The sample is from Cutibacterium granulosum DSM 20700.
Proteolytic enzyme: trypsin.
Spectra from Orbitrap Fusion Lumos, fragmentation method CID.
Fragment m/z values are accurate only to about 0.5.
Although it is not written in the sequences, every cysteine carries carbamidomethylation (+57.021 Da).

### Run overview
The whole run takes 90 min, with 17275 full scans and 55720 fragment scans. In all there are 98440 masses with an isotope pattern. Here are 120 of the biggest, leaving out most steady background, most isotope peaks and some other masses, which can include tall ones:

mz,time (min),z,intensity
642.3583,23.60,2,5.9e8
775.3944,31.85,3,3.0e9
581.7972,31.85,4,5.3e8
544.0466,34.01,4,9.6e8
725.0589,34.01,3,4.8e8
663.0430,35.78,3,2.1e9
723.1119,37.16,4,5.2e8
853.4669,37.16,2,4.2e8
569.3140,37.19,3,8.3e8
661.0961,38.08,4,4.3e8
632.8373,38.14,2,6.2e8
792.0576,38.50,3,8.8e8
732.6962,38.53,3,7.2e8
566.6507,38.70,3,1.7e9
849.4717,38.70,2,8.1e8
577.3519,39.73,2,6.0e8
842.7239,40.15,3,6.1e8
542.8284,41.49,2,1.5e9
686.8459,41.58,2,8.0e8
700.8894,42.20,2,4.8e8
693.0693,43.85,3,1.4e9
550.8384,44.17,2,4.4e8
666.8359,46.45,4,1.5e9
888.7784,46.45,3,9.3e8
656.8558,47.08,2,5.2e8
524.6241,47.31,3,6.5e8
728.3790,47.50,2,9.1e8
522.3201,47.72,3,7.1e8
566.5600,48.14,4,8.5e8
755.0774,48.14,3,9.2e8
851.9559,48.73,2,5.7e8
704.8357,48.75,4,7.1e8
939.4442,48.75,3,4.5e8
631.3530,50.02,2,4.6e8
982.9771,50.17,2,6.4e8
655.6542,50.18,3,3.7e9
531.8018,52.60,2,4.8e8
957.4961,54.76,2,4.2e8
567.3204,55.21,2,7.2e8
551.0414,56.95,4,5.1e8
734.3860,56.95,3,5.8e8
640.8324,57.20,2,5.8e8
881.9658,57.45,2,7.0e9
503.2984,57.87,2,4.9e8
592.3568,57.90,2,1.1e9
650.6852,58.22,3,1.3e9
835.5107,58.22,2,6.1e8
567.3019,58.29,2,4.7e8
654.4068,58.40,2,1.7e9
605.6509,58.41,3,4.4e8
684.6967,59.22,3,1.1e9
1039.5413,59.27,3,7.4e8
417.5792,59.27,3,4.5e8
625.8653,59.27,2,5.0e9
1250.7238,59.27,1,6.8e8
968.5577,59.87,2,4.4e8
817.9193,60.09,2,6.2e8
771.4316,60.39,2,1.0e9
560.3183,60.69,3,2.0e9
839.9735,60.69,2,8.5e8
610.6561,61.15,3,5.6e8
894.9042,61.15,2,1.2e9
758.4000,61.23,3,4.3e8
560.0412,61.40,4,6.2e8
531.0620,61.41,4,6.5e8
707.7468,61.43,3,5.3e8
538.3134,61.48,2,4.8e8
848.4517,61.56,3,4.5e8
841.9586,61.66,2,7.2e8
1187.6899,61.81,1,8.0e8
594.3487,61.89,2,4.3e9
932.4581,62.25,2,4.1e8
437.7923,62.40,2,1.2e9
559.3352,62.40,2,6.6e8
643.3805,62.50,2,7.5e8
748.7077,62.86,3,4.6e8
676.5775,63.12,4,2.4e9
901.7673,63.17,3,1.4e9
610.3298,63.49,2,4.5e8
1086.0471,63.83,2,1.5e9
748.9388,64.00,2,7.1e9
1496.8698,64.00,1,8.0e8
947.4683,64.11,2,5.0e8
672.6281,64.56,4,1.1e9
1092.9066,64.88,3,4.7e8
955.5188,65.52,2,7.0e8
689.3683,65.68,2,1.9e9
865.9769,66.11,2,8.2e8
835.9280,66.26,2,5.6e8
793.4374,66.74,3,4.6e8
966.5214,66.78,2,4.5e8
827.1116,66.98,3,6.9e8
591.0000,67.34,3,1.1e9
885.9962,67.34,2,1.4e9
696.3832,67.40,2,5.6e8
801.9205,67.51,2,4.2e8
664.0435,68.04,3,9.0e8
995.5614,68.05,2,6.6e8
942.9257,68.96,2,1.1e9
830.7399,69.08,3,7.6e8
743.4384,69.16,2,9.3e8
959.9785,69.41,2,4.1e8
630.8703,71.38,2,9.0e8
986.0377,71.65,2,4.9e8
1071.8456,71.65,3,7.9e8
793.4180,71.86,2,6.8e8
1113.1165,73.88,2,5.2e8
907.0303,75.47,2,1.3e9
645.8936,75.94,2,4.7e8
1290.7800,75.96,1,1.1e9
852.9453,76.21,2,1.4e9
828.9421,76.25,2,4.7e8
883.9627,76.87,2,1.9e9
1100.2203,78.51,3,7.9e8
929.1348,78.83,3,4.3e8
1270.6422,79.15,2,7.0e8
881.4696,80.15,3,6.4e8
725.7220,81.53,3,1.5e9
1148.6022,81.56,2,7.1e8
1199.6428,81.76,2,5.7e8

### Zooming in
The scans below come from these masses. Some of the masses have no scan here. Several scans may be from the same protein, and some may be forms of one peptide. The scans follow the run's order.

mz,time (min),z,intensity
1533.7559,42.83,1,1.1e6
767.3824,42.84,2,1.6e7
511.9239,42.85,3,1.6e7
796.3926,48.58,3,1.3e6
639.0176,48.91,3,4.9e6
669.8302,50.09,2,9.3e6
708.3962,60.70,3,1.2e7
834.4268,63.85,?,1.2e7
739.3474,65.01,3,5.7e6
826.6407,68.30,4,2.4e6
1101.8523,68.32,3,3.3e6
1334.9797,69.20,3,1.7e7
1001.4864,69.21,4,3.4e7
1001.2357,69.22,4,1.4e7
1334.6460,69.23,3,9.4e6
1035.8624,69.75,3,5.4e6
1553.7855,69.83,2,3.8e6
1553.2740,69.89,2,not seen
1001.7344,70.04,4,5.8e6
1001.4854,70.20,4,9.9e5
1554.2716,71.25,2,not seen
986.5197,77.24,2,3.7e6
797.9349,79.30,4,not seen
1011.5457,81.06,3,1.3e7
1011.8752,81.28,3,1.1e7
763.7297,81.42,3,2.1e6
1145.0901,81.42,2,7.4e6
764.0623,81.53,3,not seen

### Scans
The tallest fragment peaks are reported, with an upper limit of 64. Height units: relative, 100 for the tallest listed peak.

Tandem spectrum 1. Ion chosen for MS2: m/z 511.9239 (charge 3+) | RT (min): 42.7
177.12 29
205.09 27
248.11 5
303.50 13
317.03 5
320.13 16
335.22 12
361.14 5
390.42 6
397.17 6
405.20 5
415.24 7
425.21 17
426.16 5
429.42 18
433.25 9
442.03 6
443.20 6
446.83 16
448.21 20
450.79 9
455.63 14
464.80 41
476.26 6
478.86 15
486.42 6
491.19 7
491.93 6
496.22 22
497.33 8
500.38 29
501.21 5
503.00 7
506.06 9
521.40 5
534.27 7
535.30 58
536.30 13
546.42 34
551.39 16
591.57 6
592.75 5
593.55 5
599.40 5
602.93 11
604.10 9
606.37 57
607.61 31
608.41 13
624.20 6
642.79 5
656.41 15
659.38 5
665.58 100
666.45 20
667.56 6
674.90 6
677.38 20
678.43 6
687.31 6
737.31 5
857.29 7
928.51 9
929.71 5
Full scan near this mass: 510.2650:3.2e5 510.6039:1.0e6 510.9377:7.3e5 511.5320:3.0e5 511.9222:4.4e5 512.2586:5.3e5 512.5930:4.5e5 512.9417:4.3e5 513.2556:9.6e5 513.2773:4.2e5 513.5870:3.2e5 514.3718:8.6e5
Assignments: 248.11 (y2 +TK), 335.22 (y3 +S), 448.21 (y4 +L), 535.30 (y5 +S), 606.37 (y6 +A), 677.38 (y7 +A), 551.39 (y11++), 665.58 (y13++ +DL), 205.09 (b2 +GF), 320.13 (b3 +D), 433.25 (b4 +L), 534.27 (b5 +T), 857.29 (b8 +HDA), 429.42 (b8++), 928.51 (b9 +A), 464.80 (b9++), 500.38 (b10++ +A), 659.38 (y7-H2O), 656.41 (y13-H2O++), 415.24 (b4-H2O), 177.12 (a2), 506.06 (p-H2O+++), 536.30 (y5 isotope), 678.43 (y7 isotope), 929.71 (b9 isotope)
Peptide: GFDLTHDAAASLSTK
P(correct): 99%
Lower-ranked matches: none
Source protein: UDP-N-acetylenolpyruvoylglucosamine reductase (murB, A0A9X5LVL4)

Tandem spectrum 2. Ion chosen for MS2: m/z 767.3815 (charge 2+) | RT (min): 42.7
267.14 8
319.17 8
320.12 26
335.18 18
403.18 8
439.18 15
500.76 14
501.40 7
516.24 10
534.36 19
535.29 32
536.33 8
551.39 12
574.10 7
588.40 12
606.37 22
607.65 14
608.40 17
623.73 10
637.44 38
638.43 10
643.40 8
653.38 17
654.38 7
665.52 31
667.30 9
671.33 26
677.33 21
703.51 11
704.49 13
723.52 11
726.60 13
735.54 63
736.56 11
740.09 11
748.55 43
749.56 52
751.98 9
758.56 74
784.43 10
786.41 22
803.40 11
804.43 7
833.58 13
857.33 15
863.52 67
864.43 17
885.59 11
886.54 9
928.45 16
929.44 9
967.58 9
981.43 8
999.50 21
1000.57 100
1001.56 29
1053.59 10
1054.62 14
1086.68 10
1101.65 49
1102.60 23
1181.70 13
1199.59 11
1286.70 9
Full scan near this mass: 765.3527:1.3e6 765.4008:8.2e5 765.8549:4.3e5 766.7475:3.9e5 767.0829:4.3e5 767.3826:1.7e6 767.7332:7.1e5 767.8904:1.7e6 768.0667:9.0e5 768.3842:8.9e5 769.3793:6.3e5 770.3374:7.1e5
The same neutral mass as scan 1, in a different charge state and at about the same time. Shared peaks include scan 1's b8, b9, y3, y5, y6, y7, y11++ and y13++.
Assignments: 335.18 (y3 +STK), 535.29 (y5 +SL), 606.37 (y6 +A), 677.33 (y7 +A), 748.55 (y8 +A), 863.52 (y9 +D), 1000.57 (y10 +H), 1101.65 (y11 +T), 551.39 (y11++), 665.52 (y13++ +DL), 320.12 (b3 +GFD), 534.36 (b5 +LT), 671.33 (b6 +H), 786.41 (b7 +D), 857.33 (b8 +A), 928.45 (b9 +A), 999.50 (b10 +A), 1199.59 (b12 +SL), 1286.70 (b13 +S), 588.40 (y6-H2O), 516.24 (b5-H2O), 653.38 (b6-H2O), 981.43 (b10-H2O), 643.40 (a6), 758.56 (p-H2O++), 536.33 (y5 isotope), 654.38 (b6-H2O isotope), 864.43 (y9 isotope), 929.44 (b9 isotope), 1001.56 (y10 isotope), 1102.60 (y11 isotope)
Peptide: GFDLTHDAAASLSTK
P(correct): 99%
Lower-ranked matches: none
Source protein: UDP-N-acetylenolpyruvoylglucosamine reductase (murB, A0A9X5LVL4)

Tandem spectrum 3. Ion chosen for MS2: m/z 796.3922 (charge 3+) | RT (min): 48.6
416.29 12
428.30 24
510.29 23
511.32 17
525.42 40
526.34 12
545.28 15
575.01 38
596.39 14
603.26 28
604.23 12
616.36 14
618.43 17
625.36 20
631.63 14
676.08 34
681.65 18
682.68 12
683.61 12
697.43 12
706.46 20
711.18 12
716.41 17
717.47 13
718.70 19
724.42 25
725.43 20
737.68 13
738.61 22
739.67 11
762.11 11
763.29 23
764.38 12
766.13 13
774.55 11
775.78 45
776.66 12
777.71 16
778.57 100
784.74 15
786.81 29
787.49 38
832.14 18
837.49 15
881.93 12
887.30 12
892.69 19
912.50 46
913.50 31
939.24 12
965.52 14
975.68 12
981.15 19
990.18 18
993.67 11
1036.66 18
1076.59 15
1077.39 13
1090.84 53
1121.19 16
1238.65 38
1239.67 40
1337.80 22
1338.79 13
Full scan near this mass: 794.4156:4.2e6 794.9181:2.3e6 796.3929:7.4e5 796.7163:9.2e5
Assignments: 510.29 (y4), 625.36 (y5 +D), 724.42 (y6 +V), 837.49 (y7 +L), 965.52 (y8 +Q), 1036.66 (y9 +A), 1238.65 (y11 +SD), 1337.80 (y12 +V), 787.49 (y14++ +VH), 892.69 (y16++ +LP), 603.26 (b5), 716.41 (b6 +L), 912.50 (b8 +PV), 575.01 (b10++ +HV), 618.43 (b11++ +S), 676.08 (b12++ +D), 775.78 (b14++ +AQ), 832.14 (b15++ +L), 939.24 (b17++ +VD), 778.57 (y14-H2O++), 525.42 (b9++ or y14+++), 604.23 (b5 isotope), 913.50 (b8 isotope), 1338.79 (y12 isotope)
Peptide: TDRDDLPVHVSDAQLVDAYEK selected as M+1
P(correct): 99%
Lower-ranked matches: none
Source protein: 2-oxoisovalerate dehydrogenase subunit alpha (H641_02598, U1GLM9)

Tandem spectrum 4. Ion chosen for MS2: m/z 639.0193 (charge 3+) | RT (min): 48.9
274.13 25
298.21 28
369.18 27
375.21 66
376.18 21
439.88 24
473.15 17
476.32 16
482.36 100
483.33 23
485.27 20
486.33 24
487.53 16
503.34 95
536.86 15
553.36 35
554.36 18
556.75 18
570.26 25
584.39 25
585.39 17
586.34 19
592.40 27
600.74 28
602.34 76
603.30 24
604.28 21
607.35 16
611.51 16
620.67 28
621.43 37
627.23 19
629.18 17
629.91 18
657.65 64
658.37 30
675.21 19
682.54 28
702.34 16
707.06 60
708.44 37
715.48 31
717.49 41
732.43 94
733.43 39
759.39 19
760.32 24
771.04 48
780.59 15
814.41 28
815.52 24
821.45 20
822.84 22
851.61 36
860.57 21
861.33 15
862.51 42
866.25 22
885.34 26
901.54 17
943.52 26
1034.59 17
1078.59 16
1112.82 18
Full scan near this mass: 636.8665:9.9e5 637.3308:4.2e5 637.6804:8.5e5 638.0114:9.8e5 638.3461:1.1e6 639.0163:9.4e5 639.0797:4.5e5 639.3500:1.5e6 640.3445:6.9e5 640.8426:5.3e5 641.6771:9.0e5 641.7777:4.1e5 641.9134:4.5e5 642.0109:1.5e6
Assignments: 274.13 (y2 +VR), 375.21 (y3 +T), 503.34 (y4 +Q), 602.34 (y5 +V), 715.48 (y6 +L), 717.49 (y12++), 369.18 (b3 +RLV), 482.36 (b4 +I), 553.36 (b5 +A), 814.41 (b7 +CT), 943.52 (b8 +E), 536.86 (b9++ +E), 600.74 (b10++ +Q), 657.65 (b11++ +L), 707.06 (b12++ +V), 771.04 (b13++ +Q), 821.45 (b14++ +T), 485.27 (y4-H2O), 376.18 (y3 isotope), 483.33 (b4 isotope), 603.30 (y5 isotope)
Peptide: RLVIACTEEQLVQTVR
P(correct): 99%
Lower-ranked matches: none
Source protein: UDP-N-acetylenolpyruvoylglucosamine reductase (murB, A0A9X5LVL4)

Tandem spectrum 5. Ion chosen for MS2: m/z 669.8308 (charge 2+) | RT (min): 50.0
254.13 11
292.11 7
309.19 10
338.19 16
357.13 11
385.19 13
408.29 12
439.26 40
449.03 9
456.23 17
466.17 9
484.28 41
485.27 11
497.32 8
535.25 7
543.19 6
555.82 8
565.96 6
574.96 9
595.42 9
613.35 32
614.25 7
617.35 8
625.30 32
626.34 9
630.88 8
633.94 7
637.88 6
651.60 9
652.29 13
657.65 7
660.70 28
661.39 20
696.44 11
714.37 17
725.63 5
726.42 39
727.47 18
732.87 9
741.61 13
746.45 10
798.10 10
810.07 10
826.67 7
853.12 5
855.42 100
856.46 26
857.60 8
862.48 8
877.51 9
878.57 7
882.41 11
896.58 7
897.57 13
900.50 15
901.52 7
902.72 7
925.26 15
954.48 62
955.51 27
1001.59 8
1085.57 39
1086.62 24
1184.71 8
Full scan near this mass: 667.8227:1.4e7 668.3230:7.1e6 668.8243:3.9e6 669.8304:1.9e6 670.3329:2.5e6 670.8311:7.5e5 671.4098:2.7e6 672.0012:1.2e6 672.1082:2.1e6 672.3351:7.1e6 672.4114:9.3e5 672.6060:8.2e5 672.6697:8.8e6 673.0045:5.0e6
Assignments: 338.19 (y2 +YR), 439.26 (y3 +T), 625.30 (y4 +W), 726.42 (y5 +T), 855.42 (y6 +E), 954.48 (y7 +V), 1085.57 (y8 +M), 543.19 (y8++), 1184.71 (y9 +V), 254.13 (b3 +GPV), 385.19 (b4 +M), 484.28 (b5 +V), 613.35 (b6 +E), 714.37 (b7 +T), 900.50 (b8 +W), 1001.59 (b9 +T), 466.17 (b5-H2O), 696.44 (b7-H2O), 882.41 (b8-H2O), 357.13 (a4), 660.70 (p-H2O++), 485.27 (b5 isotope), 614.25 (b6 isotope), 626.34 (y4 isotope), 727.47 (y5 isotope), 856.46 (y6 isotope), 901.52 (b8 isotope), 955.51 (y7 isotope), 1086.62 (y8 isotope)
Peptide: GPVMVETWTYR
P(correct): 99%
Lower-ranked matches: none
Source protein: 2-oxoisovalerate dehydrogenase subunit alpha (H641_02598, U1GLM9)

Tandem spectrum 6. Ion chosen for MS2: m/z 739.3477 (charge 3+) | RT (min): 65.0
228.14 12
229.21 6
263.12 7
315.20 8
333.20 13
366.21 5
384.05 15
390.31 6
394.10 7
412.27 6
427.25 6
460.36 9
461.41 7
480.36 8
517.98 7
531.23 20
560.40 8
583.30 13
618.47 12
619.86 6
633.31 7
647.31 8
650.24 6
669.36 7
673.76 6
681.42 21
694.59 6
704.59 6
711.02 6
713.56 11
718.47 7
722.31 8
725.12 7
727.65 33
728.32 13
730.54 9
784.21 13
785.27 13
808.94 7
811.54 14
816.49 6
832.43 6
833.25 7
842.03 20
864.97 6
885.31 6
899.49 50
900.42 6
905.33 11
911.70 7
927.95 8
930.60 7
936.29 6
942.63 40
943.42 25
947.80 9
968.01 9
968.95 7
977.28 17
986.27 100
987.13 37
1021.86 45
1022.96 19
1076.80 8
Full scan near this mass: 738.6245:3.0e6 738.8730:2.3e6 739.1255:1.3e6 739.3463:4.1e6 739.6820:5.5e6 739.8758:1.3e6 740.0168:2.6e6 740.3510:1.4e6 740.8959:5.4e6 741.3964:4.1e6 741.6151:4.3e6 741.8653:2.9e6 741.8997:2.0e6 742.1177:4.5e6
Assignments: 427.25 (y3 +HDR), 583.30 (y5 +GV), 811.54 (y7 +ID), 647.31 (y13++), 727.65 (y14++ +C), 784.21 (y15++ +I), 942.63 (y18++ +SDD), 986.27 (y19++ +S), 333.20 (b4), 650.24 (b7 +SDD), 618.47 (b13++), 228.14 (b3-H2O), 315.20 (b4-H2O), 905.33 (b9-H2O), 681.42 (y6-NH3 or y20+++), 1021.86 (y20++ or b21++)
Peptide: SSASSDDICALAGAVIDGVHDR
P(correct): 90%
Lower-ranked matches: none
Source protein: UDP-N-acetylenolpyruvoylglucosamine reductase (murB, A0A9X5LVL4)

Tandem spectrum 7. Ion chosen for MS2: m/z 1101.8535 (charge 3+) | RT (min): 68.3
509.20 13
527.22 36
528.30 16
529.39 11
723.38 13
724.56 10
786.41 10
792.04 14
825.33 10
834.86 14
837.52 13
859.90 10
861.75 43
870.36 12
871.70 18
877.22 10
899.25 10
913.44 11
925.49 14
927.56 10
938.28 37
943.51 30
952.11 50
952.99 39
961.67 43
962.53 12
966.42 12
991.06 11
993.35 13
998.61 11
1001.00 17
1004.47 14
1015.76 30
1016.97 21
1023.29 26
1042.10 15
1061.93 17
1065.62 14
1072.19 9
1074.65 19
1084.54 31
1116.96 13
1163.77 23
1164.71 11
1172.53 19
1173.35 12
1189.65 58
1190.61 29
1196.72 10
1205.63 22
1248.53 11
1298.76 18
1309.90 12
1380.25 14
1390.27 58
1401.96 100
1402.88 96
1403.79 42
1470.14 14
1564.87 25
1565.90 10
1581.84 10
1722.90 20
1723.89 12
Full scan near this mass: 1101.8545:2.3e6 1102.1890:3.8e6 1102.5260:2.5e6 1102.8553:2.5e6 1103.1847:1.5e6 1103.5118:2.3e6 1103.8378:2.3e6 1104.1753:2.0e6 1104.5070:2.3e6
Assignments: 961.67 (y10), 1074.65 (y11 +I), 1205.63 (y12 +M), 1401.96 (y14 +PV), 1564.87 (y15 +Y), 1722.90 (y17 +SA), 1004.47 (y19++ +HF), 1189.65 (y23++), 527.22 (b5), 925.49 (b8 +PWD), 1196.72 (b11 +TVA), 1581.84 (b14 +THF), 834.86 (b15++ +S), 870.36 (b16++ +A), 952.11 (b17++ +Y), 509.20 (b5-H2O), 861.75 (y17++ or b16-H2O++), 962.53 (y10 isotope), 1402.88 (y14 isotope), 1565.90 (y15 isotope), 1723.89 (y17 isotope)
Peptide: GTAHCPWDTVATHFSAYPVMIGSGTLHAVGY
P(correct): 90%
Lower-ranked matches: none
Source protein: 2-oxoisovalerate dehydrogenase subunit alpha (H641_02598, U1GLM9)

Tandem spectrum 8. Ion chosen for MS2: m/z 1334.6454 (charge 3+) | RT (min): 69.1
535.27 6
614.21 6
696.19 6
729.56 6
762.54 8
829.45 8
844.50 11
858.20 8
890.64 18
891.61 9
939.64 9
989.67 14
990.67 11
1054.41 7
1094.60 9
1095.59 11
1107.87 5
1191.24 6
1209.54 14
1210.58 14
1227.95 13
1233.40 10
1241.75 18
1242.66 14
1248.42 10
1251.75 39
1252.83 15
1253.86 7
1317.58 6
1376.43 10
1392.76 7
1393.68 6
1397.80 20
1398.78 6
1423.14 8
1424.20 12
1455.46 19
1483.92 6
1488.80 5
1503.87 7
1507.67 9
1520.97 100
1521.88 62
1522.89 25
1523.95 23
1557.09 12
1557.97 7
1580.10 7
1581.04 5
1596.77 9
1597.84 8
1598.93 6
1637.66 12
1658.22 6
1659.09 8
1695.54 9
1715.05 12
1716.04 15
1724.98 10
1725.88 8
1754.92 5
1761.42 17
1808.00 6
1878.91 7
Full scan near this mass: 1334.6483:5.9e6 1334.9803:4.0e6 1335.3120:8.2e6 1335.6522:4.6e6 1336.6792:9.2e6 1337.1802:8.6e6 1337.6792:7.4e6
Assignments: 762.54 (y7), 890.64 (y9 +GA), 989.67 (y10 +V), 1251.75 (y12 +YV), 1520.97 (y15 +PGD), 829.45 (y16++ +H), 1715.05 (y17 +G), 858.20 (y17++), 1580.10 (y29++), 1637.66 (y30++ +D), 729.56 (b6), 844.50 (b7 +D), 1094.60 (b9 +IH), 1209.54 (b10 +D), 1483.92 (b12 +NC), 1596.77 (b13 +I), 1724.98 (b14 +Q), 1241.75 (b21++), 1376.43 (b24++ +PGD), 1507.67 (b26++ +YV), 1557.09 (b27++ +V), 1503.87 (y15-NH3), 1878.91 (b16-H2O), 939.64 (y18++ or b8-H2O), 1248.42 (b34+++ or y34-H2O+++), 891.61 (y9 isotope), 990.67 (y10 isotope), 1252.83 (y12 isotope), 1521.88 (y15 isotope), 1597.84 (b13 isotope), 1716.04 (y17 isotope), 1725.88 (b14 isotope)
Peptide: LQQIMDDIHDNCIQTADLYGHPGDYVVGANIAGFIK
P(correct): 99%
Lower-ranked matches: none
Source protein: Glutamate dehydrogenase (H641_08250, U1GB31)

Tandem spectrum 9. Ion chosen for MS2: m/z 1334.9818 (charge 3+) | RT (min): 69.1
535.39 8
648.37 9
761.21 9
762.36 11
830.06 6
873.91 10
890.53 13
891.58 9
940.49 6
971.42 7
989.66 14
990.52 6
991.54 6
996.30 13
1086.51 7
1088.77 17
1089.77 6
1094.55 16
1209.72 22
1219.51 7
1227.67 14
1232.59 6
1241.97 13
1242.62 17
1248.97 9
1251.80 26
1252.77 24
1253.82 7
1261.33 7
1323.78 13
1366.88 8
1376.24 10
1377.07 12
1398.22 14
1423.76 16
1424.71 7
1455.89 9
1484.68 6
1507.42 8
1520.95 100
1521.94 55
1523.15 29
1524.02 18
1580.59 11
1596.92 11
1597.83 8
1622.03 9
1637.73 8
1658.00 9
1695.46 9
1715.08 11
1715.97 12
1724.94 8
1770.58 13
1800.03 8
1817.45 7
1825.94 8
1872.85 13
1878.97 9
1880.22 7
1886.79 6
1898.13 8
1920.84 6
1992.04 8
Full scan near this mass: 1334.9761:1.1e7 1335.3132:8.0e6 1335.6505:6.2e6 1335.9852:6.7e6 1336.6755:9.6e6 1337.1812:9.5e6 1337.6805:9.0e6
Assignments: 535.39 (y5), 891.58 (y9), 1521.94 (y15), 830.06 (y16++ +H), 1715.97 (y17 +G), 1992.04 (y19 +LY), 1580.59 (y29++), 1695.46 (y31++ +DD), 1817.45 (y33++ +IM), 1094.55 (b9), 1209.72 (b10 +D), 1323.78 (b11 +N), 1596.92 (b13 +CI), 1724.94 (b14 +Q), 1825.94 (b15 +T), 1241.97 (b21++), 1376.24 (b24++ +PGD), 1507.42 (b26++ +YV), 1770.58 (b32++), 1251.80 (y24-H2O++), 1232.59 (b21-H2O++), 1248.97 (b34+++ or y34-H2O+++), 1878.97 (y18 or b16-H2O), 1597.83 (b13 isotope)
Peptide: LQQIMDDIHDNCIQTADLYGHPGDYVVGAN(deam)IAGFIK
P(correct): 15%
Lower-ranked matches: LQQIMDDIHDN(deam)CIQTADLYGHPGDYVVGANIAGFIK (confidence 10%); LQQIMDDIHDNCIQTADLYGHPGDYVVGANIAGFIK selected as M+1 (confidence 5%)
Source protein: Glutamate dehydrogenase (H641_08250, U1GB31), if the peptide is right

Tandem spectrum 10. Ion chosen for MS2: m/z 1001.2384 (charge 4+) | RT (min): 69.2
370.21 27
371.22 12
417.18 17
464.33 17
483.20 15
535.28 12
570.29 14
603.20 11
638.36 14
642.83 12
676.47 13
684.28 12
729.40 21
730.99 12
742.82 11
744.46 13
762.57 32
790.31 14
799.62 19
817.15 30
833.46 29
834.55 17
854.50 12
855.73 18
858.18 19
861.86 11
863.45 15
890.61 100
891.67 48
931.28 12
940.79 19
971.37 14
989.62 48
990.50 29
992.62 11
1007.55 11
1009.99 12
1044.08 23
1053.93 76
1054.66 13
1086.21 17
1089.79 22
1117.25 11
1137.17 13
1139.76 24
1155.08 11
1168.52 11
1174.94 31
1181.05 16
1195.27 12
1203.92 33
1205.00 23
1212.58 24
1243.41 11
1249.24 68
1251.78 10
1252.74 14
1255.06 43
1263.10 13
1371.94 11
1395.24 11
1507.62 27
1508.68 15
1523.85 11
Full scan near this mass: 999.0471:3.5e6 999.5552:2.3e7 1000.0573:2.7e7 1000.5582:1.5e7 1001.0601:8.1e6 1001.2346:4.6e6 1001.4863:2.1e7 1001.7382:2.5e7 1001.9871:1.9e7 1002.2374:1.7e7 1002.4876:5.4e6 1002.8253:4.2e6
The same neutral mass as scan 8, in a different charge state and at about the same time. The peaks in common include scan 8's b6, y7, y9, y10, y12 and y17++.
Assignments: 464.33 (y4), 535.28 (y5 +A), 762.57 (y7 +NI), 833.46 (y8 +A), 890.61 (y9 +G), 989.62 (y10 +V), 1251.78 (y12 +YV), 858.18 (y17++), 1139.76 (y22++), 1203.92 (y23++ +Q), 370.21 (b3 +LQQ), 483.20 (b4 +I), 729.40 (b6 +MD), 744.46 (y7-H2O), 834.55 (y8 isotope), 891.67 (y9 isotope), 990.50 (y10 isotope)
Peptide: LQQIMDDIHDNCIQTADLYGHPGDYVVGANIAGFIK
P(correct): 90%
Lower-ranked matches: none
Source protein: Glutamate dehydrogenase (H641_08250, U1GB31)

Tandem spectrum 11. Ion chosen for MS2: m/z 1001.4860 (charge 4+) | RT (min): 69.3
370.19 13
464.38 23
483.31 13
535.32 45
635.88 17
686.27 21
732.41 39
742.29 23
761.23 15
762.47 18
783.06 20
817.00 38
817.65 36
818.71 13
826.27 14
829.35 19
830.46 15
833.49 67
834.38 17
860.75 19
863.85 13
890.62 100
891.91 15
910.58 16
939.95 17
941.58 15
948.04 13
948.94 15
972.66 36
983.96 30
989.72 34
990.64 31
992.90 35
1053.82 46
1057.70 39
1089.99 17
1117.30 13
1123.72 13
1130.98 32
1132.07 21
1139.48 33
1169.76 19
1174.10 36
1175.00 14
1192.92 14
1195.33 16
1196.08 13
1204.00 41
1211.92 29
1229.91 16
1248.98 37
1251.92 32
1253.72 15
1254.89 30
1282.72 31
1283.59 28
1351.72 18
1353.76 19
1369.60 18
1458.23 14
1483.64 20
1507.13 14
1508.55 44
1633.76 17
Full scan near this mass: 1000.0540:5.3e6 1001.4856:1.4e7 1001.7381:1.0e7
Assignments: 464.38 (y4), 535.32 (y5 +A), 762.47 (y7 +NI), 833.49 (y8 +A), 890.62 (y9 +G), 989.72 (y10 +V), 1251.92 (y12 +YV), 761.23 (y15++ +PGD), 1139.48 (y22++), 1204.00 (y23++ +Q), 1174.10 (y32+++), 1211.92 (y33+++ +I), 370.19 (b3 +LQQ), 483.31 (b4 +I), 1483.64 (b12), 742.29 (b12++), 948.94 (b16++), 860.75 (b22+++), 1507.13 (b26++), 1053.82 (y20++ or y29+++), 834.38 (y8 isotope)
Peptide: LQQIMDDIHDNCIQTADLYGHPGDYVVGANIAGFIK selected as M+1
P(correct): 85%
Lower-ranked matches: none
Source protein: Glutamate dehydrogenase (H641_08250, U1GB31)

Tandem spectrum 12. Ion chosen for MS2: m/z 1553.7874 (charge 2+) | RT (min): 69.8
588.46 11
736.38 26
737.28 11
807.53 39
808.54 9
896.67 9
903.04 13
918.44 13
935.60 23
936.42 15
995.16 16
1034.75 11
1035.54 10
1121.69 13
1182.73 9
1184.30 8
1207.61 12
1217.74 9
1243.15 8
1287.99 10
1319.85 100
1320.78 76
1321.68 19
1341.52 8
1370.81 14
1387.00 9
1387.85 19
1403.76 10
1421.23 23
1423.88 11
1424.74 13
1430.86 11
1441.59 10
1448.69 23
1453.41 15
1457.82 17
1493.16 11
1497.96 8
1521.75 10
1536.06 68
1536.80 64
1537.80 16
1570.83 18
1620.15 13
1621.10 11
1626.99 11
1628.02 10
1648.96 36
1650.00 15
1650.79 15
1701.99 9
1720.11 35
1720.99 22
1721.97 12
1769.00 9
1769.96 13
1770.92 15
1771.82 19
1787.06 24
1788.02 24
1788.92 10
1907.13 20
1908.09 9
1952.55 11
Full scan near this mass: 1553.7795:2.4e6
Assignments: 736.38 (y6), 807.53 (y7 +A), 935.60 (y8 +Q), 1034.75 (y9 +V), 1121.69 (y10 +S), 1319.85 (y12 +PT), 1448.69 (y13 +E), 1536.06 (y14 +S), 1648.96 (y15 +I), 1720.11 (y16 +A), 1387.00 (b12), 1457.82 (b13 +A), 1570.83 (b14 +I), 1787.06 (b16 +SE), 1430.86 (y13-H2O), 1701.99 (y16-H2O), 1182.73 (b11-H2O), 1769.00 (b16-H2O), 1769.96 (b16-NH3), 737.28 (y6 isotope), 808.54 (y7 isotope), 936.42 (y8 isotope), 1320.78 (y12 isotope), 1650.00 (y15 isotope), 1720.99 (y16 isotope), 1770.92 (b16-NH3 isotope), 1788.02 (b16 isotope)
Peptide: APVVFCAVNNQWAISEPTSVQAPTSLYR selected as M+1
P(correct): 90%
Lower-ranked matches: none
Source protein: 2-oxoisovalerate dehydrogenase subunit alpha (H641_02598, U1GLM9)

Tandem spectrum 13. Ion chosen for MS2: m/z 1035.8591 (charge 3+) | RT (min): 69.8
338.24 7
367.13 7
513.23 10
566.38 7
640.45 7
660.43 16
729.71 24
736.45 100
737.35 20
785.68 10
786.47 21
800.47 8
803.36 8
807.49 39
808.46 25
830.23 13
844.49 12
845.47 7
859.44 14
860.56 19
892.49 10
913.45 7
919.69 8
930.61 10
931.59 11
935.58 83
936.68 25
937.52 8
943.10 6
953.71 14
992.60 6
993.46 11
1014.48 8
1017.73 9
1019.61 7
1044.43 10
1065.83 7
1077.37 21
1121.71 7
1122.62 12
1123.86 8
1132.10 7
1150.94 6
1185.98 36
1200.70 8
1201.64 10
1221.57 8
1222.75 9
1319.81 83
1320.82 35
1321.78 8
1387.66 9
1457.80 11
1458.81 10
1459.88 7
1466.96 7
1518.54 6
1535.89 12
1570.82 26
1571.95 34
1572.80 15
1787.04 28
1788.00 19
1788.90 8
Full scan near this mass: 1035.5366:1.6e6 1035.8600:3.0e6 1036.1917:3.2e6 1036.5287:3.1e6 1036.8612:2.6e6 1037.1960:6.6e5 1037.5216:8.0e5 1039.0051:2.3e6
Assignments: 338.24 (y2 +YR), 736.45 (y6), 807.49 (y7 +A), 935.58 (y8 +Q), 1121.71 (y10 +SV), 1222.75 (y11 +T), 1319.81 (y12 +P), 660.43 (y12++), 1535.89 (y14 +SE), 860.56 (y16++ +AI), 953.71 (y17++ +W), 1017.73 (y18++ +Q), 844.49 (b8), 1200.70 (b11 +NNQ), 1457.80 (b13 +WA), 1570.82 (b14 +I), 1787.04 (b16 +SE), 993.46 (b18++ +PT), 1185.98 (b22++), 1065.83 (y19-H2O++), 1122.62 (y20-H2O++), 1077.37 (b20-H2O++), 930.61 (a9), 737.35 (y6 isotope), 808.46 (y7 isotope), 845.47 (b8 isotope), 936.68 (y8 isotope), 1320.82 (y12 isotope), 1458.81 (b13 isotope), 1788.00 (b16 isotope)
Peptide: APVVFCAVNNQWAISEPTSVQAPTSLYR
P(correct): 99%
Lower-ranked matches: none
Source protein: 2-oxoisovalerate dehydrogenase subunit alpha (H641_02598, U1GLM9)

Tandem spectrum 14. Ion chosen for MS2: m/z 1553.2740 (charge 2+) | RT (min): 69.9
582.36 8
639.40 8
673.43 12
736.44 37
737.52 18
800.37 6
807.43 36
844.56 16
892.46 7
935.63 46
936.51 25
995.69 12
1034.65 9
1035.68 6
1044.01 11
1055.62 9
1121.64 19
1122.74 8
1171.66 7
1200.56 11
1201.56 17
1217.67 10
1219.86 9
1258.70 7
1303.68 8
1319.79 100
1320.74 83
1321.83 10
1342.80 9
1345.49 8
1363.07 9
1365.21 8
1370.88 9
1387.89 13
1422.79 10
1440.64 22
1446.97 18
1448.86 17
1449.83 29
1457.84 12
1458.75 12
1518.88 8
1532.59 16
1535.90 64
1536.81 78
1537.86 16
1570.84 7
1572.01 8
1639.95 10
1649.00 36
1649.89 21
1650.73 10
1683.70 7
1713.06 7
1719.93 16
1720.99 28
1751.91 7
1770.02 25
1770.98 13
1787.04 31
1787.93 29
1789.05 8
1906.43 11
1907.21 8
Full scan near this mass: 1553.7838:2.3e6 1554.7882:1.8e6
The same neutral mass as scan 13, at another charge and at about the same time. Recurring here: that scan's b14, b16, y6, y7, y8, y10, y12 and y14.
Assignments: 639.40 (y5), 736.44 (y6 +P), 807.43 (y7 +A), 935.63 (y8 +Q), 1034.65 (y9 +V), 1121.64 (y10 +S), 1319.79 (y12 +PT), 1448.86 (y13 +E), 1535.90 (y14 +S), 1649.00 (y15 +I), 1719.93 (y16 +A), 844.56 (b8), 1200.56 (b11 +NNQ), 1457.84 (b13 +WA), 1570.84 (b14 +I), 1787.04 (b16 +SE), 1518.88 (y14-NH3), 1055.62 (b10-NH3), 1440.64 (b13-NH3), 1639.95 (b15-H2O), 1770.02 (b16-NH3), 737.52 (y6 isotope), 936.51 (y8 isotope), 1035.68 (y9 isotope), 1122.74 (y10 isotope), 1320.74 (y12 isotope), 1458.75 (b13 isotope), 1572.01 (b14 isotope), 1649.89 (y15 isotope), 1770.98 (b16-NH3 isotope), 1787.93 (b16 isotope)
Peptide: APVVFCAVNNQWAISEPTSVQAPTSLYR
P(correct): 90%
Lower-ranked matches: none
Source protein: 2-oxoisovalerate dehydrogenase subunit alpha (H641_02598, U1GLM9)

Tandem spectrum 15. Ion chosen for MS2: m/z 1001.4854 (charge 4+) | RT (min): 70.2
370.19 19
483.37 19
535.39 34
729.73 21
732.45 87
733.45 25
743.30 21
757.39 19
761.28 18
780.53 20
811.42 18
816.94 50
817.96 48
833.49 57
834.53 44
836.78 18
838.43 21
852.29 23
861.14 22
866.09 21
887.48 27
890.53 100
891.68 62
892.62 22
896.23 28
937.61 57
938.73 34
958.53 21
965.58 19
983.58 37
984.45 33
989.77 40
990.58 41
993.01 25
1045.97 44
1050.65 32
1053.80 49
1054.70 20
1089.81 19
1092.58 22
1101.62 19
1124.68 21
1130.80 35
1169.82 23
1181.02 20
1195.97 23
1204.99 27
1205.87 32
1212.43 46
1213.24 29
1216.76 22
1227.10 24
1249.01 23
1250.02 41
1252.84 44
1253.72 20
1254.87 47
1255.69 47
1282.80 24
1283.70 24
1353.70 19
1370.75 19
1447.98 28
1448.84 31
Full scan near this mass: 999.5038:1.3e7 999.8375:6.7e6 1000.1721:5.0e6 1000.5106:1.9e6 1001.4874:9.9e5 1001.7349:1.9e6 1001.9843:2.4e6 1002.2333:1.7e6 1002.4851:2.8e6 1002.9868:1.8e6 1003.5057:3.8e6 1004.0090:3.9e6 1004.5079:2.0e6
Assignments: 535.39 (y5), 834.53 (y8 +AN(deam)I), 990.58 (y10 +VG), 1252.84 (y12 +YV), 1092.58 (y30+++), 1130.80 (y31+++ +D), 1254.87 (y34+++ +QIM), 370.19 (b3 +LQQ), 483.37 (b4 +I), 1448.84 (b25-H2O++), 1089.81 (y21++ or y11), 1253.72 (y12 isotope)
Peptide: LQQIMDDIHDNCIQTADLYGHPGDYVVGAN(deam)IAGFIK
P(correct): 30%
Lower-ranked matches: LQQIMDDIHDNCIQTADLYGHPGDYVVGANIAGFIK selected as M+1 (confidence 25%); LQQIMDDIHDN(deam)CIQTADLYGHPGDYVVGANIAGFIK (confidence 10%); LQQIMDDIHDNCIQ(deam)TADLYGHPGDYVVGANIAGFIK (confidence 5%)
Source protein: Glutamate dehydrogenase (H641_08250, U1GB31), if the peptide is right

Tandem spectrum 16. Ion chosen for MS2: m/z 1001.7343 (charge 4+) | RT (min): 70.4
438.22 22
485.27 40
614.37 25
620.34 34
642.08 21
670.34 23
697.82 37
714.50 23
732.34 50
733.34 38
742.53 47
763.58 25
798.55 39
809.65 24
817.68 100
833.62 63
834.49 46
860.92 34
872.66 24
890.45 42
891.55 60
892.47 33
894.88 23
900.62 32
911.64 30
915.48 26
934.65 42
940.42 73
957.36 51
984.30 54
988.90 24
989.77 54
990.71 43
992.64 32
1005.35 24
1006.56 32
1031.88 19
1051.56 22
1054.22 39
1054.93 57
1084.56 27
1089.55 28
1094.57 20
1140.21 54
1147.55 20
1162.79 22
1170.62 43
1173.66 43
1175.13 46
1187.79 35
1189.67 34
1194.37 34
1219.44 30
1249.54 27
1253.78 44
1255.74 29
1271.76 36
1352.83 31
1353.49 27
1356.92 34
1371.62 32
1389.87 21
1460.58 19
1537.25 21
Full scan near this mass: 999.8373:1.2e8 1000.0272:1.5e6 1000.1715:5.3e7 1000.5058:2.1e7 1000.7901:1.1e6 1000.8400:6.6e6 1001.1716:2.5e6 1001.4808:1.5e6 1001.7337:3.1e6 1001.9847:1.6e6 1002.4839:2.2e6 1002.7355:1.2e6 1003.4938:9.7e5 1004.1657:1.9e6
Assignments: 763.58 (y7), 891.55 (y9 +GA), 1140.21 (y22++), 614.37 (b5), 957.36 (b8 +DDI), 1094.57 (b9 +H), 742.53 (b12++ +DNC), 1006.56 (b17++), 1005.35 (b26+++), 940.42 (y18++ or b8-NH3), 1054.22 (y20++ or y29+++), 1089.55 (y11 or y21++), 892.47 (y9 isotope)
Peptide: LQQIMDDIHDNCIQTADLYGHPGDYVVGAN(deam)IAGFIK selected as M+1
P(correct): 85%
Lower-ranked matches: none
Source protein: Glutamate dehydrogenase (H641_08250, U1GB31)

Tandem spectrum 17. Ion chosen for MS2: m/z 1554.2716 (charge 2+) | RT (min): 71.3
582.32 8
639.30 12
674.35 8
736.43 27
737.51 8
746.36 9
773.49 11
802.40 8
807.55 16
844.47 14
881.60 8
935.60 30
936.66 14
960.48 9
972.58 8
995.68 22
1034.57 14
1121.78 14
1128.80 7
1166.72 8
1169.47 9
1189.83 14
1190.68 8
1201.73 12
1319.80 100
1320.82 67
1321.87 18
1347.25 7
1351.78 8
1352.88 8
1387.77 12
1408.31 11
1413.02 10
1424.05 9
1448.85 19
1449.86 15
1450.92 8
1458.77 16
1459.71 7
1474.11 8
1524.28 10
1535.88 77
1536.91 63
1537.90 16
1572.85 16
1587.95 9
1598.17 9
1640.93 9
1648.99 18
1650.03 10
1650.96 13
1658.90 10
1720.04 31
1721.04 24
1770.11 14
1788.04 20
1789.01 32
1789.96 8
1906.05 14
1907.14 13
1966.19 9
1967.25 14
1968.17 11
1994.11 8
Assignments: 639.30 (y5), 736.43 (y6 +P), 807.55 (y7 +A), 935.60 (y8 +Q), 1034.57 (y9 +V), 1121.78 (y10 +S), 1319.80 (y12 +PT), 1448.85 (y13 +E), 1535.88 (y14 +S), 1648.99 (y15 +I), 1720.04 (y16 +A), 1906.05 (y17 +W), 674.35 (b6), 844.47 (b8 +AV), 1201.73 (b11 +N(deam)NQ), 1387.77 (b12 +W), 1458.77 (b13 +A), 1658.90 (b15 +IS), 1788.04 (b16 +E), 1640.93 (b15-H2O), 737.51 (y6 isotope), 936.66 (y8 isotope), 1320.82 (y12 isotope), 1449.86 (y13 isotope), 1459.71 (b13 isotope), 1536.91 (y14 isotope), 1650.03 (y15 isotope), 1721.04 (y16 isotope), 1907.14 (y17 isotope)
Peptide: APVVFCAVN(deam)NQWAISEPTSVQAPTSLYR selected as M+1
P(correct): 75%
Lower-ranked matches: APVVFCAVNNQ(deam)WAISEPTSVQAPTSLYR selected as M+1 (confidence 15%)
Source protein: 2-oxoisovalerate dehydrogenase subunit alpha (H641_02598, U1GLM9)

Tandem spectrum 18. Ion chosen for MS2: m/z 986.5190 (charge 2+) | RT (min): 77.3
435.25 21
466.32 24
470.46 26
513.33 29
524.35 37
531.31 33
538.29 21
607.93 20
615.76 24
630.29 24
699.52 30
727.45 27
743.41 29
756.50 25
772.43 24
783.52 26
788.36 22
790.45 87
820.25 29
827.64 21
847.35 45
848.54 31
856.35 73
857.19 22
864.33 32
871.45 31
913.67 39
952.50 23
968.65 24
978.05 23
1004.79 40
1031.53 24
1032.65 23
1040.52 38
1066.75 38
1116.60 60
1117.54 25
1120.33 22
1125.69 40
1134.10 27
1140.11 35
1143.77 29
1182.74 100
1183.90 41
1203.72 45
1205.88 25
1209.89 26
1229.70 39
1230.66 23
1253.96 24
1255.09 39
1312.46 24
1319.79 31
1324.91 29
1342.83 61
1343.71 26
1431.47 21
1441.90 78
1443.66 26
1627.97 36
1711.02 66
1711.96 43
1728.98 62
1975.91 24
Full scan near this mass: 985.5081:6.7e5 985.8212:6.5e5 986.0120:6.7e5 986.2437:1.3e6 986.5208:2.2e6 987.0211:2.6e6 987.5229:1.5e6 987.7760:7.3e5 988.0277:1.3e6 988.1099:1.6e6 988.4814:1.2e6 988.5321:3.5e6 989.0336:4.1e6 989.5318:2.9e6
Assignments: 531.31 (y4), 743.41 (y6 +LV), 1125.69 (y10), 1182.74 (y11 +G), 1319.79 (y12 +H), 524.35 (b4), 790.45 (b6 +EH), 847.35 (b7 +G), 1116.60 (b10 +GPD), 1229.70 (b11 +L), 1342.83 (b12 +L), 1441.90 (b13 +V), 1627.97 (b14 +W), 1728.98 (b15 +T), 913.67 (b16++ +P), 513.33 (y4-H2O), 772.43 (b6-H2O), 848.54 (b7 isotope), 1117.54 (b10 isotope), 1183.90 (y11 isotope), 1230.66 (b11 isotope), 1343.71 (b12 isotope)
Peptide: (pyro)-QLLWEHGGPDLLVWTPK
P(correct): 99%
Lower-ranked matches: none
Source protein: Cytidine deaminase (H641_08707, U1F7I1)

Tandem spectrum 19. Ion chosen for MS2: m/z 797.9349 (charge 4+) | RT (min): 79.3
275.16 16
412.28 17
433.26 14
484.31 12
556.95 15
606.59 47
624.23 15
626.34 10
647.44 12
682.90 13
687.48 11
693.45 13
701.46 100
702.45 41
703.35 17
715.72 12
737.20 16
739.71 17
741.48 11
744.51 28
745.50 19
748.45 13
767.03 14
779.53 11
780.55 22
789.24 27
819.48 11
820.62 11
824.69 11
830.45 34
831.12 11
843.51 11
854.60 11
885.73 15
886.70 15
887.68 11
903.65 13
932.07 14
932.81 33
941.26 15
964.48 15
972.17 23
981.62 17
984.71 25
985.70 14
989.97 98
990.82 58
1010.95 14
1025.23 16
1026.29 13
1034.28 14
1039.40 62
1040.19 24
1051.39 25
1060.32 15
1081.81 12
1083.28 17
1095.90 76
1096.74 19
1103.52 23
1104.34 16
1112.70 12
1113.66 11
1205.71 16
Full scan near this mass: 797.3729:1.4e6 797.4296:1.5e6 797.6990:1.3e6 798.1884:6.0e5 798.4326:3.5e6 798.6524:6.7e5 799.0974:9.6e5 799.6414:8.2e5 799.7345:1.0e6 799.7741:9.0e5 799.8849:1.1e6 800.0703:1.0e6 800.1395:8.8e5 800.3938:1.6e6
Assignments: 647.44 (y13++), 789.24 (y16++ +VLA), 903.65 (y18++ +ND), 932.07 (y19++ +G), 989.97 (y20++ +D), 1039.40 (y21++ +V), 830.45 (y25+++), 701.46 (b7), 984.71 (b10 +PSV), 1112.70 (b11 +Q), 556.95 (b11++), 606.59 (b12++ +V), 702.45 (b7 isotope), 985.70 (b10 isotope)
Peptide: RGLGFGIPSVQVDGNDVLAVAAVLSAALDHAR
P(correct): 90%
Lower-ranked matches: none
Source protein: 2-oxoisovalerate dehydrogenase subunit alpha (H641_02598, U1GLM9)

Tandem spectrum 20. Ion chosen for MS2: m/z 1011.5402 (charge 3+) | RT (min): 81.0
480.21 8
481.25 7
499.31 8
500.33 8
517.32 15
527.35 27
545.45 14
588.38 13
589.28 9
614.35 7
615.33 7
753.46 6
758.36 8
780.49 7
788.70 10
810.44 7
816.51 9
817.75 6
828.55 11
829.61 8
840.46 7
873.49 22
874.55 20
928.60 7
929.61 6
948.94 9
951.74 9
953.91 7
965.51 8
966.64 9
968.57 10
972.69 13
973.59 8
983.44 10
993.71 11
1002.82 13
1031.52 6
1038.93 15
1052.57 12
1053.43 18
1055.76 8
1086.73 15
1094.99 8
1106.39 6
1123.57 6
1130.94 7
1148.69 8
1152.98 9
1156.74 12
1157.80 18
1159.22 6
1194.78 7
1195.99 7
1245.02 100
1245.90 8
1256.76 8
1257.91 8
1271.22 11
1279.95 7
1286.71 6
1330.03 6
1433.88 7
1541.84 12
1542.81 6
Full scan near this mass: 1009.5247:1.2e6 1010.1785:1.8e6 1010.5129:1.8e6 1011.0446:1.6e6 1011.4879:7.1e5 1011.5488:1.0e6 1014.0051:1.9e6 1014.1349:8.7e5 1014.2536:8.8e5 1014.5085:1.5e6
Assignments: 753.46 (y7), 840.46 (y8 +S), 1052.57 (y10 +VL), 1123.57 (y11 +A), 1194.78 (y12 +A), 1152.98 (y23++), 1245.02 (y25++ +PS), 1330.03 (y27++ +GI), 545.45 (b6), 828.55 (b9 +PSV), 1055.76 (b11 +QV), 480.21 (y4-H2O), 810.44 (b9-H2O), 517.32 (a6), 928.60 (a10)
Peptide: GLGFGIPSVQVDGNDVLAVAAVLSAALDHAR
P(correct): 90%
Lower-ranked matches: none
Source protein: 2-oxoisovalerate dehydrogenase subunit alpha (H641_02598, U1GLM9)

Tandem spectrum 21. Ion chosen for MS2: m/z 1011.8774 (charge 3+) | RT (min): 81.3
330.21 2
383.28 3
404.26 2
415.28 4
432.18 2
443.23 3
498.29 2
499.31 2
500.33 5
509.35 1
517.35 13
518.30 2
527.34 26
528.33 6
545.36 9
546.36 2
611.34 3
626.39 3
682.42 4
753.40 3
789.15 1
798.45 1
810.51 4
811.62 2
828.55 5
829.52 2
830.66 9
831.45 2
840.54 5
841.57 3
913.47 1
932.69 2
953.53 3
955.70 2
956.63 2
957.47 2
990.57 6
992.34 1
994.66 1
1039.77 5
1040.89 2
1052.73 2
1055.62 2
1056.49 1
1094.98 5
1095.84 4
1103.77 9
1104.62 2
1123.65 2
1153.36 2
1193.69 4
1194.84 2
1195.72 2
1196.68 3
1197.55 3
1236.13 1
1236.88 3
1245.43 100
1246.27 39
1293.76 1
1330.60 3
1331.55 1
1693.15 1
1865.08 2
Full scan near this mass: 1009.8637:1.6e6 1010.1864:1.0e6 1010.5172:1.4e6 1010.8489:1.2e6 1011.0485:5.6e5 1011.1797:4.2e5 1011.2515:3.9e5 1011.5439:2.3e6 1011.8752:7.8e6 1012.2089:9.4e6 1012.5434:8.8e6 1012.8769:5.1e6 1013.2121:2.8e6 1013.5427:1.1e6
Against scan 20, the neutral mass is about 1.01 Da heavier. Recurring here: that scan's b9, b11, y7, y8, y10, y11, y23++ and y25++.
Assignments: 383.28 (y3 +HAR), 498.29 (y4 +D), 611.34 (y5 +L), 682.42 (y6 +A), 753.40 (y7 +A), 840.54 (y8 +S), 953.53 (y9 +L), 1052.73 (y10 +V), 1123.65 (y11 +A), 1293.76 (y13 +VA), 1039.77 (y21++), 1103.77 (y22++ +Q), 1153.36 (y23++ +V), 1196.68 (y24++ +S), 1245.43 (y25++ +P), 830.66 (y25+++), 432.18 (b5), 545.36 (b6 +I), 828.55 (b9 +PSV), 956.63 (b10 +Q), 1055.62 (b11 +V), 527.34 (b6-H2O), 810.51 (b9-H2O), 517.35 (a6), 528.33 (b6-H2O isotope), 546.36 (b6 isotope), 811.62 (b9-H2O isotope), 829.52 (b9 isotope), 841.57 (y8 isotope), 957.47 (b10 isotope), 1056.49 (b11 isotope)
Peptide: GLGFGIPSVQVDGN(deam)DVLAVAAVLSAALDHAR
P(correct): 85%
Lower-ranked matches: none
Source protein: 2-oxoisovalerate dehydrogenase subunit alpha (H641_02598, U1GLM9)

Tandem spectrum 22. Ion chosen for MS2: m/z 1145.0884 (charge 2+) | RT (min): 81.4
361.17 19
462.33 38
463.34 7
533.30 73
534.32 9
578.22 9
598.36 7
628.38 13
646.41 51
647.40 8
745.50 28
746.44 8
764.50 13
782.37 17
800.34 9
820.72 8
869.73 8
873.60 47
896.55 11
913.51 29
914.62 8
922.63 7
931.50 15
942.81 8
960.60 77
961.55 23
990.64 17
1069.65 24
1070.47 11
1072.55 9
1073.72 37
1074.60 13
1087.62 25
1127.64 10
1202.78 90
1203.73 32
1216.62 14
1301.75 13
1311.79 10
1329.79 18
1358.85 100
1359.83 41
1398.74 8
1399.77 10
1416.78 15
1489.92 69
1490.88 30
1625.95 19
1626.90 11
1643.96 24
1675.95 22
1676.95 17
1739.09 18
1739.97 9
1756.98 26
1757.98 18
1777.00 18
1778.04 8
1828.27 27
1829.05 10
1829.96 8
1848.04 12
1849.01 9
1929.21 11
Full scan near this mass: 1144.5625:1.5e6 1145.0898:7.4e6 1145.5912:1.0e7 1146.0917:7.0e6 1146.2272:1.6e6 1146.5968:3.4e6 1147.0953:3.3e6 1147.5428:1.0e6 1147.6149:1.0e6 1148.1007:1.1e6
Assignments: 361.17 (y2 +WR), 462.33 (y3 +T), 533.30 (y4 +A), 646.41 (y5 +L), 745.50 (y6 +V), 873.60 (y7 +Q), 960.60 (y8 +S), 1073.72 (y9 +L), 1202.78 (y10 +E), 1301.75 (y11 +V), 1358.85 (y12 +G), 1489.92 (y13 +M), 1675.95 (y14 +W), 1777.00 (y15 +T), 1848.04 (y16 +A), 800.34 (b7), 931.50 (b8 +M), 1087.62 (b10 +GV), 1216.62 (b11 +E), 1329.79 (b12 +L), 1416.78 (b13 +S), 1643.96 (b15 +QV), 1756.98 (b16 +L), 1929.21 (b18 +AT), 628.38 (y5-H2O), 782.37 (b7-H2O), 913.51 (b8-H2O), 1069.65 (b10-H2O), 1311.79 (b12-H2O), 1398.74 (b13-H2O), 1399.77 (b13-NH3), 1625.95 (b15-H2O), 463.34 (y3 isotope), 534.32 (y4 isotope), 647.40 (y5 isotope), 746.44 (y6 isotope), 961.55 (y8 isotope), 1070.47 (b10-H2O isotope), 1074.60 (y9 isotope), 1203.73 (y10 isotope), 1359.83 (y12 isotope), 1490.88 (y13 isotope), 1676.95 (y14 isotope), 1757.98 (b16 isotope), 1778.04 (y15 isotope), 1849.01 (y16 isotope)
Peptide: EQALATWMGVELSQVLATWR
P(correct): 99%
Lower-ranked matches: none
Source protein: 2-oxoisovalerate dehydrogenase subunit alpha (H641_02598, U1GLM9)

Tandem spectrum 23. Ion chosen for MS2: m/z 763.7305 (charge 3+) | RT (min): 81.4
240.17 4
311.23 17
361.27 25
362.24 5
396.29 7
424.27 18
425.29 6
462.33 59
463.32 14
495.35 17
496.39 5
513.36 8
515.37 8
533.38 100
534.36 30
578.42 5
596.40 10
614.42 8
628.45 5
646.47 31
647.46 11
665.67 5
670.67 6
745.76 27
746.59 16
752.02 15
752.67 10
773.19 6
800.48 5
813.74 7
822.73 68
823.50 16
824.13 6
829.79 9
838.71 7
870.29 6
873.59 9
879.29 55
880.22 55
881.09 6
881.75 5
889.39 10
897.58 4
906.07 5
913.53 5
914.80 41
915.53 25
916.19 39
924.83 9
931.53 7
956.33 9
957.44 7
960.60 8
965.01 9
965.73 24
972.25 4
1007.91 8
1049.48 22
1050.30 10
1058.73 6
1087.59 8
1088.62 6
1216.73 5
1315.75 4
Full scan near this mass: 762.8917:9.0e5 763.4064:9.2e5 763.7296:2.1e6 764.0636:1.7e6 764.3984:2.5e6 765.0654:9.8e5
The same neutral mass as scan 22, in a different charge state and at about the same time. Shared peaks include that scan's b10, b11, y2, y3, y4, y5, y7 and y8.
Assignments: 361.27 (y2 +WR), 462.33 (y3 +T), 533.38 (y4 +A), 646.47 (y5 +L), 873.59 (y7 +QV), 960.60 (y8 +S), 745.76 (y13++), 838.71 (y14++ +W), 889.39 (y15++ +T), 924.83 (y16++ +A), 513.36 (b5), 614.42 (b6 +T), 800.48 (b7 +W), 931.53 (b8 +M), 1087.59 (b10 +GV), 1216.73 (b11 +E), 773.19 (b14++ +LSQ), 822.73 (b15++ +V), 879.29 (b16++ +L), 914.80 (b17++ +A), 965.01 (b18++ +T), 515.37 (y4-H2O), 628.45 (y5-H2O), 915.53 (y16-H2O++), 972.25 (y17-H2O++), 240.17 (b2-H2O), 311.23 (b3-H2O), 424.27 (b4-H2O), 495.35 (b5-H2O), 596.40 (b6-H2O), 913.53 (b8-H2O), 956.33 (b18-H2O++), 362.24 (y2 isotope), 463.32 (y3 isotope), 534.36 (y4 isotope), 647.46 (y5 isotope), 1088.62 (b10 isotope)
Peptide: EQALATWMGVELSQVLATWR
P(correct): 99%
Lower-ranked matches: none
Source protein: 2-oxoisovalerate dehydrogenase subunit alpha (H641_02598, U1GLM9)

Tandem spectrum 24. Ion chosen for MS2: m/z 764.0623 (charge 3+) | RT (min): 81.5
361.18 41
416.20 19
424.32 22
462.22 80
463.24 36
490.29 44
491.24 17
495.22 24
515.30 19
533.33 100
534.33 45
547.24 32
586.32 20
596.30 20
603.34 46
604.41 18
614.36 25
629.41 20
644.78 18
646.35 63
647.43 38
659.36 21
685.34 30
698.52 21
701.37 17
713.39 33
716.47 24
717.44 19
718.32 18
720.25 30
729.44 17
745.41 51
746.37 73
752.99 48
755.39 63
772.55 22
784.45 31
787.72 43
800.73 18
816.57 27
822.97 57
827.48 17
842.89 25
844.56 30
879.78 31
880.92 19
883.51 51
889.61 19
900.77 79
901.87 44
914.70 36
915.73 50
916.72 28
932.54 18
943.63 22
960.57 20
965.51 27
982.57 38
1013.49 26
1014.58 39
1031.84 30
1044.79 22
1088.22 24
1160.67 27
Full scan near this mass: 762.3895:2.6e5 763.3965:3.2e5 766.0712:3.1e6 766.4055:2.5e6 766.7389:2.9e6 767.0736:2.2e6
Assignments: 361.18 (y2 +WR), 462.22 (y3 +T), 533.33 (y4 +A), 646.35 (y5 +L), 745.41 (y6 +V), 960.57 (y8 +SQ), 614.36 (b6), 914.70 (b17++), 515.30 (y4-H2O), 495.22 (b5-H2O), 596.30 (b6-H2O), 586.32 (a6), 534.33 (y4 isotope)
Peptide: EQALATWMGVELSQVLATWR selected as M+1
P(correct): 60%
Lower-ranked matches: EQ(deam)ALATWMGVELSQVLATWR (confidence 20%); EQALATWMGVELSQ(deam)VLATWR (confidence 5%)
Source protein: 2-oxoisovalerate dehydrogenase subunit alpha (H641_02598, U1GLM9)

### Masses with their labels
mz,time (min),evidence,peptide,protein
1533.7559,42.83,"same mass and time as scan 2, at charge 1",GFDLTHDAAASLSTK,murB
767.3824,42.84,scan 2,GFDLTHDAAASLSTK,murB
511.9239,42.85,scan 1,GFDLTHDAAASLSTK,murB
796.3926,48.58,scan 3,TDRDDLPVHVSDAQLVDAYEK selected as M+1,2-oxoisovalerate dehydrogenase subunit alpha (U1GLM9)
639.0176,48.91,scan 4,RLVIACTEEQLVQTVR,murB
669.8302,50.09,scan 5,GPVMVETWTYR,2-oxoisovalerate dehydrogenase subunit alpha (U1GLM9)
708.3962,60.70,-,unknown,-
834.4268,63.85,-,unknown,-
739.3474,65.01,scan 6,SSASSDDICALAGAVIDGVHDR,murB
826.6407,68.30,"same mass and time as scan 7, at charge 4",GTAHCPWDTVATHFSAYPVMIGSGTLHAVGY,2-oxoisovalerate dehydrogenase subunit alpha (U1GLM9)
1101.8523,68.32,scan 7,GTAHCPWDTVATHFSAYPVMIGSGTLHAVGY,2-oxoisovalerate dehydrogenase subunit alpha (U1GLM9)
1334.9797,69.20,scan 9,LQQIMDDIHDNCIQTADLYGHPGDYVVGAN(deam)IAGFIK (only a guess),"Glutamate dehydrogenase (U1GB31), if the peptide is right"
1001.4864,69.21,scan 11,LQQIMDDIHDNCIQTADLYGHPGDYVVGANIAGFIK selected as M+1,Glutamate dehydrogenase (U1GB31)
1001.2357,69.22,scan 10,LQQIMDDIHDNCIQTADLYGHPGDYVVGANIAGFIK,Glutamate dehydrogenase (U1GB31)
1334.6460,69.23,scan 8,LQQIMDDIHDNCIQTADLYGHPGDYVVGANIAGFIK,Glutamate dehydrogenase (U1GB31)
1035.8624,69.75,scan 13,APVVFCAVNNQWAISEPTSVQAPTSLYR,2-oxoisovalerate dehydrogenase subunit alpha (U1GLM9)
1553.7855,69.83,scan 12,APVVFCAVNNQWAISEPTSVQAPTSLYR selected as M+1,2-oxoisovalerate dehydrogenase subunit alpha (U1GLM9)
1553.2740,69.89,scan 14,APVVFCAVNNQWAISEPTSVQAPTSLYR,2-oxoisovalerate dehydrogenase subunit alpha (U1GLM9)
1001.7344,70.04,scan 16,LQQIMDDIHDNCIQTADLYGHPGDYVVGAN(deam)IAGFIK selected as M+1,Glutamate dehydrogenase (U1GB31)
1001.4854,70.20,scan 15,LQQIMDDIHDNCIQTADLYGHPGDYVVGAN(deam)IAGFIK (only a guess),"Glutamate dehydrogenase (U1GB31), if the peptide is right"
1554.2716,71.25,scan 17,APVVFCAVN(deam)NQWAISEPTSVQAPTSLYR selected as M+1 (uncertain),2-oxoisovalerate dehydrogenase subunit alpha (U1GLM9)
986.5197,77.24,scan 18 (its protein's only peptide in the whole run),(pyro)-QLLWEHGGPDLLVWTPK,Cytidine deaminase (U1F7I1) (rests on one peptide)
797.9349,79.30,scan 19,RGLGFGIPSVQVDGNDVLAVAAVLSAALDHAR,2-oxoisovalerate dehydrogenase subunit alpha (U1GLM9)
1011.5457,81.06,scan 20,GLGFGIPSVQVDGNDVLAVAAVLSAALDHAR,2-oxoisovalerate dehydrogenase subunit alpha (U1GLM9)
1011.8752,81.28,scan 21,GLGFGIPSVQVDGN(deam)DVLAVAAVLSAALDHAR,2-oxoisovalerate dehydrogenase subunit alpha (U1GLM9)
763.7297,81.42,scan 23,EQALATWMGVELSQVLATWR,2-oxoisovalerate dehydrogenase subunit alpha (U1GLM9)
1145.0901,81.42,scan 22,EQALATWMGVELSQVLATWR,2-oxoisovalerate dehydrogenase subunit alpha (U1GLM9)
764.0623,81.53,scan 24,EQALATWMGVELSQVLATWR selected as M+1 (uncertain),2-oxoisovalerate dehydrogenase subunit alpha (U1GLM9)

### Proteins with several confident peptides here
- Scans 1, 2, 4 and 6: 3 peptides of UDP-N-acetylenolpyruvoylglucosamine reductase (murB, A0A9X5LVL4). These scans cover residues 58-73, 320-334 and 343-364 of its 386 residues.
- Scans 3, 5, 7, 12, 13, 14, 17, 19, 20, 21, 22, 23 and 24: 7 peptides of 2-oxoisovalerate dehydrogenase subunit alpha (H641_02598, U1GLM9). These scans cover residues 103-123, 175-225, 269-328 and 332-342 of its 443 residues.